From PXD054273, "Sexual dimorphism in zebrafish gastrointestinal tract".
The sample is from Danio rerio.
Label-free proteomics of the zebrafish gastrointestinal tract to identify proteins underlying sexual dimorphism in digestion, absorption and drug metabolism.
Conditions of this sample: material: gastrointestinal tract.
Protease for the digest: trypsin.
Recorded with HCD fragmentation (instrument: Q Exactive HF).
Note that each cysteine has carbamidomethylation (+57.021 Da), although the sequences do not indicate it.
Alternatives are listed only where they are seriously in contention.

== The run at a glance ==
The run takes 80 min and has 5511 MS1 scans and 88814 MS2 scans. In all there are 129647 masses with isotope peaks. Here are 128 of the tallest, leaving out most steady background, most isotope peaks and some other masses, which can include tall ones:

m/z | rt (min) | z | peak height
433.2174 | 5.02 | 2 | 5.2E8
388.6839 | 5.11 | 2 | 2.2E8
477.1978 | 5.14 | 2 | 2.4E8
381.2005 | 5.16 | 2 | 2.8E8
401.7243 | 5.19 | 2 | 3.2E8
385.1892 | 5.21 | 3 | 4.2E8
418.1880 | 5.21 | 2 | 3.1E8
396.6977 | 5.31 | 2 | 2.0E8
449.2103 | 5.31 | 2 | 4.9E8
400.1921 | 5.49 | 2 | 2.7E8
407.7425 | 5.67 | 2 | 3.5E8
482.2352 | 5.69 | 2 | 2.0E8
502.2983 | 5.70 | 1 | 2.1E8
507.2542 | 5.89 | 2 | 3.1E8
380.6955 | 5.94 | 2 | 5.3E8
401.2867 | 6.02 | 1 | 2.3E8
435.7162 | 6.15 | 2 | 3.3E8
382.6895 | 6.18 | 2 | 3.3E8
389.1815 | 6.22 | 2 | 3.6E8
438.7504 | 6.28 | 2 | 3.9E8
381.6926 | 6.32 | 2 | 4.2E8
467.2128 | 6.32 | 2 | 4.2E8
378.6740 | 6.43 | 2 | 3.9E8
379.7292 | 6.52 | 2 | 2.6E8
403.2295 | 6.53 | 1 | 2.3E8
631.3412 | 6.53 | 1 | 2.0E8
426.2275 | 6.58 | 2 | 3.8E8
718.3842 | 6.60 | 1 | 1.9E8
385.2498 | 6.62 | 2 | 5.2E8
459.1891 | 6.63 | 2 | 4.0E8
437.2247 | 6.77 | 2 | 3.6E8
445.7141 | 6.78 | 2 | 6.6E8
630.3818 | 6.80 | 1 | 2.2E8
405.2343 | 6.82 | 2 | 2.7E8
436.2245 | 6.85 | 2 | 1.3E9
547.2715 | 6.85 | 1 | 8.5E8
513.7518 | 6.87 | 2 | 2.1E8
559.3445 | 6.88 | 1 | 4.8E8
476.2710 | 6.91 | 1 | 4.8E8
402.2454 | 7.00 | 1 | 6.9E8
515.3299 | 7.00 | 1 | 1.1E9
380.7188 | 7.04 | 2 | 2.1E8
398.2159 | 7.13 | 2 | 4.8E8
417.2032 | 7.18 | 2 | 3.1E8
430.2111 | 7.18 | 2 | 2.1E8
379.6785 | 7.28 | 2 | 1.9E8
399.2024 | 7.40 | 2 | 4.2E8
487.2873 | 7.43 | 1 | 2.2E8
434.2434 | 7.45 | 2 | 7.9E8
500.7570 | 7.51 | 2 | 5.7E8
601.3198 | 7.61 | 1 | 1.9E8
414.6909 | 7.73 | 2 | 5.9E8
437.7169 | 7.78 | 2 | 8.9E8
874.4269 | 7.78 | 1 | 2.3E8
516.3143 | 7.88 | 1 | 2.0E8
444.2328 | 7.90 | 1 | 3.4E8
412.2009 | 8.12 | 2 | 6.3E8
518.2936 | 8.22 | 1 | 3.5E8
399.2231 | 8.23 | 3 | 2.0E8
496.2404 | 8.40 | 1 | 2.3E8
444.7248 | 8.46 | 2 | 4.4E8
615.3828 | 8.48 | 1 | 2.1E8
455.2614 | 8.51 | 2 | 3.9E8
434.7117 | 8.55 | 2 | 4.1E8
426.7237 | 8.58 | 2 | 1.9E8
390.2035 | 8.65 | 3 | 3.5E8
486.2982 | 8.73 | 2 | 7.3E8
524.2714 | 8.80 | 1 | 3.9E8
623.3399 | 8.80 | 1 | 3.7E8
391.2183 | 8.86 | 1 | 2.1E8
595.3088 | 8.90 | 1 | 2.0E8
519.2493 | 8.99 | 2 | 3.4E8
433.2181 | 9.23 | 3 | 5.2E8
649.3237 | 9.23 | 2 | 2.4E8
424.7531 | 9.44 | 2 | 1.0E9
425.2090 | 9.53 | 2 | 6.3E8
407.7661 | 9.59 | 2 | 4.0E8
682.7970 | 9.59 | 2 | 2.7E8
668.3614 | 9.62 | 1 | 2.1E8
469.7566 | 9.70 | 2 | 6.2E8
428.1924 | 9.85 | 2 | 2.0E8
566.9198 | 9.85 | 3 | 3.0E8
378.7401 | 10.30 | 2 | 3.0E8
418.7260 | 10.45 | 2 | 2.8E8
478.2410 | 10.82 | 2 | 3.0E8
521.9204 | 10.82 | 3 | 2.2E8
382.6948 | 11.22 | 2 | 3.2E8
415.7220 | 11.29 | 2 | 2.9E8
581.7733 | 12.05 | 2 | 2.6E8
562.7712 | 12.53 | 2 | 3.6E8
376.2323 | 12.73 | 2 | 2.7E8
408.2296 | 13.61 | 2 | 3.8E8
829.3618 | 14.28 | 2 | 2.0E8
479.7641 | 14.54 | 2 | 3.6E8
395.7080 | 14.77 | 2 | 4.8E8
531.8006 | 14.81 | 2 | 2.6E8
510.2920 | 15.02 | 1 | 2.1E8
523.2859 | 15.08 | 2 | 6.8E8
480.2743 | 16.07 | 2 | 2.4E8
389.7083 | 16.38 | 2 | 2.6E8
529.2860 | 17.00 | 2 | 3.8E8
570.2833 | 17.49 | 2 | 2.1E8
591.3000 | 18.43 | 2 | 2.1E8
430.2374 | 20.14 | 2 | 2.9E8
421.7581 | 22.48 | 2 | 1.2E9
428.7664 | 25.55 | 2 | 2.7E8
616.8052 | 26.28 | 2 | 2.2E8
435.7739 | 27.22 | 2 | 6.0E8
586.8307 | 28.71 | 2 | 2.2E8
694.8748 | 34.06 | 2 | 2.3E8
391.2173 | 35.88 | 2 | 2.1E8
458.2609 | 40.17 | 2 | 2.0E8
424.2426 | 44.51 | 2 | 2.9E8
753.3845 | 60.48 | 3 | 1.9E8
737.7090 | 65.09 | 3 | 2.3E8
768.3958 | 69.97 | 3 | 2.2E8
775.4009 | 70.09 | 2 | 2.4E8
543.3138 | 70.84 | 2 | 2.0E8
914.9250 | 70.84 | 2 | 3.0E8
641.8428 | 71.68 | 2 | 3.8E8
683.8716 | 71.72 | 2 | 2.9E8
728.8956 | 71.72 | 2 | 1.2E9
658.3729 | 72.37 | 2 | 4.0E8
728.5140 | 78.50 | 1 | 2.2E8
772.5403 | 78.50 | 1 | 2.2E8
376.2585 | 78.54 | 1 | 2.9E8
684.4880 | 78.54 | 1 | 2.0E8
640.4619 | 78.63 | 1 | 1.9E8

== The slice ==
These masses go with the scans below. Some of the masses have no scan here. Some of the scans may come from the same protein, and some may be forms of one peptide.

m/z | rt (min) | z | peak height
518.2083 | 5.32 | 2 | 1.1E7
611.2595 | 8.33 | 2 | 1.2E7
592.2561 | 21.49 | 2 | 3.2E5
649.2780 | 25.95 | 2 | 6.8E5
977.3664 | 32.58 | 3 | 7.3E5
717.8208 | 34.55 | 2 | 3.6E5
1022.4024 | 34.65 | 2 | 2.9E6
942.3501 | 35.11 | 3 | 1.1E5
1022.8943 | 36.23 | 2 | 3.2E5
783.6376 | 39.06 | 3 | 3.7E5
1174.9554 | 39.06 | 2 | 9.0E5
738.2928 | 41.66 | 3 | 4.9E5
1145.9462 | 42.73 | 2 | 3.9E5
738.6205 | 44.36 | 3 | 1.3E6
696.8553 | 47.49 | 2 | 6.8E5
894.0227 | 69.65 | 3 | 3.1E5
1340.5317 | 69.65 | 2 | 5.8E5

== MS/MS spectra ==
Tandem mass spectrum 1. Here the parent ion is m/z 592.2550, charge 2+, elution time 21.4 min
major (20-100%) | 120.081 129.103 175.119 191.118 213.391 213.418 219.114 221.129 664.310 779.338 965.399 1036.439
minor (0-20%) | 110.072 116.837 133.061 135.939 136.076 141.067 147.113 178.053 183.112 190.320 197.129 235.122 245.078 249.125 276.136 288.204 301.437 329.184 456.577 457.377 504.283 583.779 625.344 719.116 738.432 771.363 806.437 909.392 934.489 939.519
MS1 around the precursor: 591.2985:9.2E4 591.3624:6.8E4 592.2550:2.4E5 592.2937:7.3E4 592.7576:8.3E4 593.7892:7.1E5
Fragment annotation:
* 175.119 = y1 +R
* 288.204 = y2 +L
* 504.283 = y4 +SE
* 664.310 = y5 +C
* 779.338 = y6 +D
* 965.399 = y8 +GE
* 1036.439 = y9 +A
* 219.114 = b2 +FA
* 276.136 = b3 +G
* 191.118 = a2
* 245.078 = int ED
* 120.081 = imm(F)
First choice: FAGEDCSELR [confident]
From: Tenascin isoform X1 (tnca, A0AB32TRK9)

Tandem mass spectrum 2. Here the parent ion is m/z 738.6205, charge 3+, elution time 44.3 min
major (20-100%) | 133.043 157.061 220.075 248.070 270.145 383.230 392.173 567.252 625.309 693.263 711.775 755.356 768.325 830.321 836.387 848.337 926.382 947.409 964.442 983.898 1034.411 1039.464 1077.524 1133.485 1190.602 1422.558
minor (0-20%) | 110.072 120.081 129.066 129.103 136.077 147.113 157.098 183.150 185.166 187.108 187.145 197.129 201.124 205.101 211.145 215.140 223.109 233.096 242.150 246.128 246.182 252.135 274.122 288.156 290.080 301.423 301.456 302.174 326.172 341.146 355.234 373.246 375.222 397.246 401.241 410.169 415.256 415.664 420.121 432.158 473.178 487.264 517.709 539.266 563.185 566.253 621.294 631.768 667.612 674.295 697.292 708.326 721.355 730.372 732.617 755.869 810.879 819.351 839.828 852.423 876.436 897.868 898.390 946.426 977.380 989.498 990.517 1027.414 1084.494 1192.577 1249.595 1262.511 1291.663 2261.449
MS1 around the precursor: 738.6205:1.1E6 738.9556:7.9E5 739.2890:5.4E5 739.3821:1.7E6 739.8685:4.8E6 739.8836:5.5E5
Fragment annotation:
* 392.173 = y3 +CGR
* 693.263 = y6 +GED
* 830.321 = y7 +H
* 415.664 = y7^2+
* 977.380 = y8 +F
* 1034.411 = y9 +G
* 517.709 = y9^2+
* 1133.485 = y10 +V
* 567.252 = y10^2+
* 1262.511 = y11 +E
* 631.768 = y11^2+
* 1422.558 = y12 +C
* 711.775 = y12^2+
* 768.325 = y13^2+ +I
* 848.337 = y14^2+ +C
* 897.868 = y15^2+ +V
* 926.382 = y16^2+ +G
* 983.898 = y17^2+ +N(deam)
* 1027.414 = y18^2+ +S
* 248.070 = b2 +CS
* 420.121 = b4 +N(deam)G
* 839.828 = y14-NH3^2+
* 133.043 = a1
* 220.075 = a2
* 732.617 = parent-H2O^3+
* 432.158 = int N(deam)GVC
* 110.072 = imm(H)
* 120.081 = imm(F)
First choice: CSN(deam)GVCICEVGFHGEDCGR [confident]
From: Tenascin isoform X1 (tnca, A0AB32TRK9)

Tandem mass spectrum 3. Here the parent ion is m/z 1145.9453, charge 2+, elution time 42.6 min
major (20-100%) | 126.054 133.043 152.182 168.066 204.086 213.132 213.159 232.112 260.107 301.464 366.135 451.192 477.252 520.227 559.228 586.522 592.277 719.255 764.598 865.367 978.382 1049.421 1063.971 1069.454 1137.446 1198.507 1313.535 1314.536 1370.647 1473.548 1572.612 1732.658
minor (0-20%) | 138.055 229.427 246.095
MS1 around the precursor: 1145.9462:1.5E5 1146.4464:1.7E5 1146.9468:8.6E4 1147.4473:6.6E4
Fragment annotation:
* 477.252 = y4
* 592.277 = y5 +D
* 865.367 = y8 +GSE
* 1069.454 = y10 +GF
* 1198.507 = y11 +E
* 1313.535 = y12 +D
* 1473.548 = y13 +C
* 1572.612 = y14 +V
* 1732.658 = y15 +C
* 260.107 = b2 +CV
* 559.228 = b5 +NGQ
* 719.255 = b6 +C
* 133.043 = a1
* 232.112 = a2
* 1137.446 = parent-NH3^2+
* 1314.536 = y12 iso1
First choice: CVNGQCVCDEGFGSEDCGLK [confident]
From: Tenascin isoform X1 (tnca, A0AB32TRK9)

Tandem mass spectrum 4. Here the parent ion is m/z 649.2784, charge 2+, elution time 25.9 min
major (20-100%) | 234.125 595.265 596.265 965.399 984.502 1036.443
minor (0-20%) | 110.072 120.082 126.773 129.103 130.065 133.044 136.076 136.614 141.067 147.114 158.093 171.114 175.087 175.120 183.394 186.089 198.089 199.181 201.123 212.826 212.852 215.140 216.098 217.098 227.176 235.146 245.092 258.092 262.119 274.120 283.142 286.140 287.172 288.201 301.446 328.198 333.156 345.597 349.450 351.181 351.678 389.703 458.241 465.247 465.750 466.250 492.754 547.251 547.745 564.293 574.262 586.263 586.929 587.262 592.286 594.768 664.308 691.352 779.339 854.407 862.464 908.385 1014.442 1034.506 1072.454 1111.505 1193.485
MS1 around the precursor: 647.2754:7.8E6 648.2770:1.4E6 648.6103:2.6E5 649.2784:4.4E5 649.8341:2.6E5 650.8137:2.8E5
Relative to scan 1, the neutral mass is about 114.05 Da heavier. The peaks in common include that scan's y1, y2, y5, y6, y8 and y9. Moved by the same mass: scan 1's b2 to 333.156 (b3 here).
Fragment annotation:
* 175.120 = y1 +R
* 288.201 = y2 +L
* 664.308 = y5 +CSE
* 779.339 = y6 +D
* 908.385 = y7 +E
* 965.399 = y8 +G
* 1036.443 = y9 +A
* 262.119 = b2 +NF
* 333.156 = b3 +A
* 158.093 = y1-NH3
* 245.092 = b2-NH3
* 234.125 = a2
* 120.082 = imm(F)
* 133.044 = imm(C(cam))
First choice: NFAGEDCSELR [confident]
From: Tenascin isoform X1 (tnca, A0AB32TRK9)

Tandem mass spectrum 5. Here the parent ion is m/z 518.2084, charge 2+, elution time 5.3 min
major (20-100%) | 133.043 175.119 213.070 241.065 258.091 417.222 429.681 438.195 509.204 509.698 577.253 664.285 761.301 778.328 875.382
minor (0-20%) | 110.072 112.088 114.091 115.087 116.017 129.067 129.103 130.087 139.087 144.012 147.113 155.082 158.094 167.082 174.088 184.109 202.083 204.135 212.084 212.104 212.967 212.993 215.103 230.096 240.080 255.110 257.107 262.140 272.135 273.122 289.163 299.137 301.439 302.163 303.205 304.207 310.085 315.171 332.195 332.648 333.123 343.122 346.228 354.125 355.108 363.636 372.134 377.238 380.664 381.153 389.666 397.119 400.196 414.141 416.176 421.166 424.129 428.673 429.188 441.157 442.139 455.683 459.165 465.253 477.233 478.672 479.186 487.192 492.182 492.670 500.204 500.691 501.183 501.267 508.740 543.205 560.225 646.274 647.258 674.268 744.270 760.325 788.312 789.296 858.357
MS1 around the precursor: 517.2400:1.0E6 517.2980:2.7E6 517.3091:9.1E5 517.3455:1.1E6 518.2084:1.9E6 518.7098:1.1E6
Fragment annotation:
* 175.119 = y1 +R
* 289.163 = y2 +N
* 417.222 = y3 +Q
* 577.253 = y4 +C
* 664.285 = y5 +S
* 332.648 = y5^2+
* 778.328 = y6 +N
* 389.666 = y6^2+
* 875.382 = y7 +P
* 438.195 = y7^2+
* 258.091 = b2 +CP
* 372.134 = b3 +N
* 459.165 = b4 +S
* 158.094 = y1-NH3
* 272.135 = y2-NH3
* 400.196 = y3-NH3
* 560.225 = y4-NH3
* 646.274 = y5-H2O
* 647.258 = y5-NH3
* 760.325 = y6-H2O
* 761.301 = y6-NH3
* 380.664 = y6-H2O^2+
* 381.153 = y6-NH3^2+
* 858.357 = y7-NH3
* 429.188 = y7-H2O^2+
* 429.681 = y7-NH3^2+
* 240.080 = b2-H2O
* 354.125 = b3-H2O
* 355.108 = b3-NH3
* 441.157 = b4-H2O
* 442.139 = b4-NH3
* 133.043 = a1
* 230.096 = a2
* 509.204 = parent-H2O^2+
* 509.698 = parent-NH3^2+
* 174.088 = int NS-CO
* 184.109 = int PN-CO
* 202.083 = int NS
* 212.104 = int PN
* 299.137 = int PNS
* 112.088 = imm(R-NH3)
First choice: CPNSCQNR [confident]
From: Tenascin isoform X1 (tnca, A0AB32TRK9)

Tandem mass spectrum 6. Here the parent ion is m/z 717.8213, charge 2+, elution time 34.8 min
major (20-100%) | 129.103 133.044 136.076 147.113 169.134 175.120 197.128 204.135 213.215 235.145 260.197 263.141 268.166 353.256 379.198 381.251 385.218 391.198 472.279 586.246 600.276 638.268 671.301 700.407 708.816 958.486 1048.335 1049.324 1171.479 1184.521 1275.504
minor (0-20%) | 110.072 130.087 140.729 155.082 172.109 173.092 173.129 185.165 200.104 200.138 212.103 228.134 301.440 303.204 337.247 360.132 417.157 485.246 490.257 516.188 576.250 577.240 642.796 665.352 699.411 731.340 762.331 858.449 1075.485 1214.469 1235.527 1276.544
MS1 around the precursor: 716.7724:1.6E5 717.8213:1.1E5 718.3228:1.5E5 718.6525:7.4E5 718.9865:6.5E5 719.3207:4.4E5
Fragment annotation:
* 147.113 = y1 +K
* 260.197 = y2 +L
* 472.279 = y4 +PD
* 858.449 = y8
* 1235.527 = y11 +CGC
* 200.104 = b2 +QA
* 360.132 = b3 +C
* 417.157 = b4 +G
* 129.103 = y1-H2O
* 130.087 = y1-NH3
* 172.109 = a2
* 708.816 = parent-H2O^2+
* 133.044 = imm(C(cam))
First choice: QACGCTDGLPDLK [confident]
From: Tenascin isoform X1 (tnca, A0AB32TRK9)

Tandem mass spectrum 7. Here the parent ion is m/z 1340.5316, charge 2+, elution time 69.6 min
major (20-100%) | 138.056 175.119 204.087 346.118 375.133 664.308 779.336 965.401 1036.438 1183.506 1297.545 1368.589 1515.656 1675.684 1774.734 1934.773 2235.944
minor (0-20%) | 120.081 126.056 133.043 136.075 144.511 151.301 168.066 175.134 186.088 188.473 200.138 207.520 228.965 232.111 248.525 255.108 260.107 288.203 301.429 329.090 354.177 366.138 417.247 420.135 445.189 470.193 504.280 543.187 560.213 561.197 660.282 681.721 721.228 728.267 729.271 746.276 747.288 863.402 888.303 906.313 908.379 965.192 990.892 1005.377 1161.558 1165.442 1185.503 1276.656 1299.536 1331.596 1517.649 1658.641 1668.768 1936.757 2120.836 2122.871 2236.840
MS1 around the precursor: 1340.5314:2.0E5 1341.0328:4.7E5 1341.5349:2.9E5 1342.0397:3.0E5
Against scan 4, this peptide measures about 1382.51 Da heavier. Recurring here: scan 4's y1, y2, y5, y6, y7, y8 and y9.
Fragment annotation:
* 175.119 = y1 +R
* 288.203 = y2 +L
* 417.247 = y3 +E
* 504.280 = y4 +S
* 664.308 = y5 +C
* 779.336 = y6 +D
* 908.379 = y7 +E
* 965.401 = y8 +G
* 1036.438 = y9 +A
* 1183.506 = y10 +F
* 1297.545 = y11 +N
* 1368.589 = y12 +A
* 1515.656 = y13 +F
* 1675.684 = y14 +C
* 1934.773 = y16 +CV
* 2120.836 = y18 +GE
* 186.088 = b2 +GQ
* 346.118 = b3 +C
* 445.189 = b4 +V
* 560.213 = b5 +D
* 746.276 = b7 +GE
* 906.313 = b8 +C
* 1005.377 = b9 +V
* 329.090 = b3-NH3
* 543.187 = b5-NH3
* 728.267 = b7-H2O
* 888.303 = b8-H2O
* 232.111 = int CV-CO
* 260.107 = int CV
* 375.133 = int CVD
* 420.135 = int CVC
* 120.081 = imm(F)
* 133.043 = imm(C(cam))
First choice: GQCVDGECVCFANFAGEDCSELR [confident]
From: Tenascin isoform X1 (tnca, A0AB32TRK9)

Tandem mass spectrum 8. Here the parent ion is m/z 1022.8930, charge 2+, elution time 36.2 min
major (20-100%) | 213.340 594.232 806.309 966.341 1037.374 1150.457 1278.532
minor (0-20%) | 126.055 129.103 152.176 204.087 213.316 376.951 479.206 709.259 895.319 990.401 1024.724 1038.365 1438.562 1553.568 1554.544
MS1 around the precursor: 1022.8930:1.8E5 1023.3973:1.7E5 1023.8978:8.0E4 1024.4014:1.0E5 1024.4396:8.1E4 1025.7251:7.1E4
Fragment annotation:
* 479.206 = y4
* 594.232 = y5 +D
* 709.259 = y6 +N(deam)
* 806.309 = y7 +P
* 966.341 = y8 +C
* 1037.374 = y9 +A
* 1150.457 = y10 +L
* 1278.532 = y12 +GA
* 1438.562 = y13 +C
* 1553.568 = y14 +D
* 895.319 = b9
* 990.401 = b10-H2O
First choice: GFTGEDCGALACPN(deam)DCSGR [confident]
From: Tenascin isoform X1 (tnca, A0AB32TRK9)

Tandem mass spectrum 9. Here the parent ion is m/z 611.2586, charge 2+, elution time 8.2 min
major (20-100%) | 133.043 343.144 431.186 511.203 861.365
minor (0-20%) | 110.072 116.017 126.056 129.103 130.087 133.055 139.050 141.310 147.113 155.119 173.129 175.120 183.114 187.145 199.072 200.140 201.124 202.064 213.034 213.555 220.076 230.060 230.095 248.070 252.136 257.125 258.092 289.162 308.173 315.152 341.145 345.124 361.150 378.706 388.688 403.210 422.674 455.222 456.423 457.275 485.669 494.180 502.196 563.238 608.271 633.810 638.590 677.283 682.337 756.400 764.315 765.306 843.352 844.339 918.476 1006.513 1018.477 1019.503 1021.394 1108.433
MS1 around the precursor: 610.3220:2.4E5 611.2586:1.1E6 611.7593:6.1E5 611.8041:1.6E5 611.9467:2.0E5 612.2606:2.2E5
Fragment annotation:
* 175.120 = y1 +R
* 289.162 = y2 +N
* 403.210 = y3 +N
* 563.238 = y4 +C
* 677.283 = y5 +N
* 764.315 = y6 +S
* 861.365 = y7 +P
* 431.186 = y7^2+
* 1021.394 = y8 +C
* 511.203 = y8^2+
* 1108.433 = y9 +S
* 201.124 = b2 +IS
* 361.150 = b3 +C
* 843.352 = y7-H2O
* 844.339 = y7-NH3
* 422.674 = y7-NH3^2+
* 502.196 = y8-H2O^2+
* 183.114 = b2-H2O
* 343.144 = b3-H2O
* 173.129 = a2
* 220.076 = int SC-CO
* 230.060 = int SC-H2O
* 230.095 = int CP-CO
* 248.070 = int SC
* 258.092 = int CP
* 345.124 = int SCP
* 133.043 = imm(C(cam))
First choice: ISCPSNCNNR [confident]
From: Tenascin isoform X1 (tnca, A0AB32TRK9)

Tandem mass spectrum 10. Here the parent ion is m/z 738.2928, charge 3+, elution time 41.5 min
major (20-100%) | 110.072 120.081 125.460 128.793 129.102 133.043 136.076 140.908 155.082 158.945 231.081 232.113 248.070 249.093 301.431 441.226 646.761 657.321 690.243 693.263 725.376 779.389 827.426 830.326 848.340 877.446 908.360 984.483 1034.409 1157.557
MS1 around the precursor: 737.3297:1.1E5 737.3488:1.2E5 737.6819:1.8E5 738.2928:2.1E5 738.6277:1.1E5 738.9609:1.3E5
Relative to scan 2, this peptide measures about 0.98 Da lighter. Recurring here: that scan's b2, y6, y7, y9 and y14^2+.
Fragment annotation:
* 693.263 = y6
* 830.326 = y7 +H
* 1034.409 = y9 +GF
* 848.340 = y14^2+
* 248.070 = b2 +CS
* 133.043 = a1
* 441.226 = int VGFH
* 110.072 = imm(H)
* 120.081 = imm(F)
First choice: CSNGVCICEVGFHGEDCGR [fairly confident]
From: Tenascin isoform X1 (tnca, A0AB32TRK9)

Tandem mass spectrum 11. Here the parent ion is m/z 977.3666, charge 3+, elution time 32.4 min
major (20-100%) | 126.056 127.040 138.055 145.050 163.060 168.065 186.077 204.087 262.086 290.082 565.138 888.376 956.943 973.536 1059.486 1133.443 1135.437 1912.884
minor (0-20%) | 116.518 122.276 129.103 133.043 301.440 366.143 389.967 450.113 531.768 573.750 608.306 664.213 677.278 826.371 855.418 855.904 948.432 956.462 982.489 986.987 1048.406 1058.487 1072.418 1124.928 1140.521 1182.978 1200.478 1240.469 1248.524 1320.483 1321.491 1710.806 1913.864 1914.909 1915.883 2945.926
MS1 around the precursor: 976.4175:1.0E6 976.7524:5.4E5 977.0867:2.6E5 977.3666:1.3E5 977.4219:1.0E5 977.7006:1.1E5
Fragment annotation:
* 677.278 = y5
* 888.376 = y7 +PN
* 1048.406 = y8 +C
* 1135.437 = y9 +S
* 1248.524 = y10 +L
* 1133.443 = y19^2+
* 1182.978 = y20^2+ +V
* 290.082 = b2 +CE
* 450.113 = b3 +C
* 565.138 = b4 +D
* 664.213 = b5 +V
* 1124.928 = y19-NH3^2+
* 133.043 = a1
* 262.086 = a2
First choice: CECDVGFQGHDCSELSCPNNCNNR isolated at M+1 [fairly confident]
From: Tenascin isoform X1 (tnca, A0AB32TRK9)

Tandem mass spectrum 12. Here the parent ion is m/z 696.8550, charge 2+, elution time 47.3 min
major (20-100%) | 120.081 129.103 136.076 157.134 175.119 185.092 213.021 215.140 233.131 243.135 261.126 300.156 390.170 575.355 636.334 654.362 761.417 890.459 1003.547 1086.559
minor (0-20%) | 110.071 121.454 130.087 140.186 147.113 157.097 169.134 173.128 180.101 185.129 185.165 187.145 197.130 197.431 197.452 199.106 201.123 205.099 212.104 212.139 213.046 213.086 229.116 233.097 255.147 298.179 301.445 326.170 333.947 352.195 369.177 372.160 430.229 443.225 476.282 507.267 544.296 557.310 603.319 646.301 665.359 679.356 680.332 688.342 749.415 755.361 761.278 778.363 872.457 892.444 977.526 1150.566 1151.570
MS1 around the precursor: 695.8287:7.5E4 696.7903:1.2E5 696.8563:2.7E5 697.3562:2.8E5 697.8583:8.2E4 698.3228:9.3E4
Fragment annotation:
* 175.119 = y1 +R
* 476.282 = y4 +STL
* 575.355 = y5 +V
* 761.417 = y7 +GE
* 890.459 = y8 +E
* 1003.547 = y9 +L
* 1150.566 = y10 +M(ox)
* 243.135 = b2 +LE
* 390.170 = b3 +M(ox)
* 872.457 = y8-H2O
* 326.170 = b3-CH4SO
* 372.160 = b3-H2O
* 215.140 = a2
* 688.342 = parent-NH3^2+
* 300.156 = int LEG
* 1151.570 = y10 iso1
First choice: LEM(ox)LEGEVSTLR [confident]
From: Tenascin isoform X1 (tnca, A0AB32TRK9)

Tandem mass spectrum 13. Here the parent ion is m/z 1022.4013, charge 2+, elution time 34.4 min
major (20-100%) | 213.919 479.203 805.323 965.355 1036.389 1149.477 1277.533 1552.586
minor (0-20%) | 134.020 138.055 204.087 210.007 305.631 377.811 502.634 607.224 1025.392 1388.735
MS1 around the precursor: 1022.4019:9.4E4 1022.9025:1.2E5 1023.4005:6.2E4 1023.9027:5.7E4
Against scan 8, the neutral mass is about 0.98 Da lighter. Shared peaks include scan 8's y4. Shifted by that mass: scan 8's y7 to 805.323, y8 to 965.355, y9 to 1036.389, y10 to 1149.477, y12 to 1277.533.
Fragment annotation:
* 479.203 = y4
* 805.323 = y7 +PND
* 965.355 = y8 +C
* 1036.389 = y9 +A
* 1149.477 = y10 +L
* 1277.533 = y12 +GA
* 1552.586 = y14 +DC
First choice: GFTGEDCGALACPNDCSGR [fairly confident]
From: Tenascin isoform X1 (tnca, A0AB32TRK9)

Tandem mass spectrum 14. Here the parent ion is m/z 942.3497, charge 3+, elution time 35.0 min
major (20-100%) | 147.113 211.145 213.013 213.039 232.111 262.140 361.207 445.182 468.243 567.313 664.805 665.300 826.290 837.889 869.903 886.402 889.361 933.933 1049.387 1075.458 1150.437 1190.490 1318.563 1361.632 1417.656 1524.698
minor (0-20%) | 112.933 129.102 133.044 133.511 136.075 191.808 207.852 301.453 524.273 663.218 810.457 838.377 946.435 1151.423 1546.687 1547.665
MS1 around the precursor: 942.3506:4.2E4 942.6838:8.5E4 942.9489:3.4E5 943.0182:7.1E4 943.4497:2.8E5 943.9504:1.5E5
Fragment annotation:
* 889.361 = y7
* 445.182 = y7^2+
* 1049.387 = y8 +C
* 1150.437 = y9 +T
* 663.218 = b6
* 826.290 = b7 +Y
* 133.044 = a1
* 232.111 = a2
* 136.075 = imm(Y)
First choice: CVCDAGYTGEDCSSLTCPNNCNDR [tentative]
From: Tenascin isoform X1 (tnca, A0AB32TRK9), if the peptide is right

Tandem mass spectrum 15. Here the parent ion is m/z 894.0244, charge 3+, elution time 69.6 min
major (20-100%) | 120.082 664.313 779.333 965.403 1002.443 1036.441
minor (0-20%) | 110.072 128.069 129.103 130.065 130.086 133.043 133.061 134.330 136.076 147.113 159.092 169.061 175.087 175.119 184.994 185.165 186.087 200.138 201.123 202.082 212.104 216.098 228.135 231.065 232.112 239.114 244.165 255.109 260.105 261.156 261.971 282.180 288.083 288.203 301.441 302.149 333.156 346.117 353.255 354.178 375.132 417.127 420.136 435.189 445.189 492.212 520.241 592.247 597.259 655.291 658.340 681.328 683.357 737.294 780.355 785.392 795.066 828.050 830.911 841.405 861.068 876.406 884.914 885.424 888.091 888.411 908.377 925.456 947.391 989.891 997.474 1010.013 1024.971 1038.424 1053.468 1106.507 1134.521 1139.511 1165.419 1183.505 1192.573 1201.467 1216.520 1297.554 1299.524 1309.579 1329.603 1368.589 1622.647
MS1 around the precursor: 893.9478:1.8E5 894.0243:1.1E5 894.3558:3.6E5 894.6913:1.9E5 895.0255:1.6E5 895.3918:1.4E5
Same neutral mass as scan 7, at another charge and at about the same time. Recurring here: scan 7's y5, y6, y7, y8, y9, y10, y11 and y12.
Fragment annotation:
* 175.119 = y1 +R
* 288.203 = y2 +L
* 664.313 = y5 +CSE
* 779.333 = y6 +D
* 908.377 = y7 +E
* 965.403 = y8 +G
* 1036.441 = y9 +A
* 1183.505 = y10 +F
* 592.247 = y10^2+
* 1297.554 = y11 +N
* 1368.589 = y12 +A
* 186.087 = b2 +GQ
* 346.117 = b3 +C
* 445.189 = b4 +V
* 1165.419 = b10
* 947.391 = y8-H2O
* 169.061 = b2-NH3
* 333.156 = int FAN
* 375.132 = int CVD
* 420.136 = int CVC
* 120.082 = imm(F)
* 133.043 = imm(C(cam))
First choice: GQCVDGECVCFANFAGEDCSELR [confident]
From: Tenascin isoform X1 (tnca, A0AB32TRK9)

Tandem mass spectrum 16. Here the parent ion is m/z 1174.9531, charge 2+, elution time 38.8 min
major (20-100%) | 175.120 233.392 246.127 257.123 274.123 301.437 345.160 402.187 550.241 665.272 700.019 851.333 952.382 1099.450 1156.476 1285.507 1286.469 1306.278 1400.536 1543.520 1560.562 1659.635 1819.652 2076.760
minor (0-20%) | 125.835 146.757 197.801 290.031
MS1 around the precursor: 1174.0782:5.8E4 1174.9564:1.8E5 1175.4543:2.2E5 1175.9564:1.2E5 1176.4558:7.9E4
Fragment annotation:
* 175.120 = y1 +R
* 550.241 = y4 +CSQ
* 665.272 = y5 +D
* 851.333 = y7 +GE
* 952.382 = y8 +T
* 1099.450 = y9 +F
* 1156.476 = y10 +G
* 1285.507 = y11 +E
* 1400.536 = y12 +D
* 1560.562 = y13 +C
* 1659.635 = y14 +V
* 1819.652 = y15 +C
* 274.123 = b2 +CI
* 345.160 = b3 +A
* 402.187 = b4 +G
* 1543.520 = y13-NH3
* 246.127 = a2
* 257.123 = int AGQ
First choice: CIAGQCVCDEGFTGEDCSQR [confident]
From: Tenascin isoform X1 (tnca, A0AB32TRK9)

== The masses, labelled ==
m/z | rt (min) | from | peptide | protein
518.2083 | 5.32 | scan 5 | CPNSCQNR | tnca
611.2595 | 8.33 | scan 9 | ISCPSNCNNR | tnca
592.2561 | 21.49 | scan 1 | FAGEDCSELR | tnca
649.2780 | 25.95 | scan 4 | NFAGEDCSELR | tnca
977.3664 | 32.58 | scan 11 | CECDVGFQGHDCSELSCPNNCNNR isolated at M+1 | tnca
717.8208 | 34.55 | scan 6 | QACGCTDGLPDLK | tnca
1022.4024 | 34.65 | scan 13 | GFTGEDCGALACPNDCSGR | tnca
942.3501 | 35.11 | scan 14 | CVCDAGYTGEDCSSLTCPNNCNDR (uncertain) | tnca, if the peptide is right
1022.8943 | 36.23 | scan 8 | GFTGEDCGALACPN(deam)DCSGR | tnca
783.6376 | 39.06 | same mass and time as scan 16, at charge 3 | CIAGQCVCDEGFTGEDCSQR | tnca
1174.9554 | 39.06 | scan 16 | CIAGQCVCDEGFTGEDCSQR | tnca
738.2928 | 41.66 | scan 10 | CSNGVCICEVGFHGEDCGR | tnca
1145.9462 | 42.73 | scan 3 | CVNGQCVCDEGFGSEDCGLK | tnca
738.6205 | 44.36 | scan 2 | CSN(deam)GVCICEVGFHGEDCGR | tnca
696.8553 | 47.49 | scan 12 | LEM(ox)LEGEVSTLR | tnca
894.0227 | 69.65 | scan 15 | GQCVDGECVCFANFAGEDCSELR | tnca
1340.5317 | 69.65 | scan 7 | GQCVDGECVCFANFAGEDCSELR | tnca

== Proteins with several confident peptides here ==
- Scans 1, 2, 3, 4, 5, 6, 7, 8, 9, 10, 11, 12, 13, 15 and 16: 12 peptides of Tenascin isoform X1 (tnca, A0AB32TRK9). These scans cover residues 109-121, 127-138, 304-322, 356-384, 392-415, 418-437, 447-477 and 480-499 of its 2336 residues. Scan 14 may belong here too.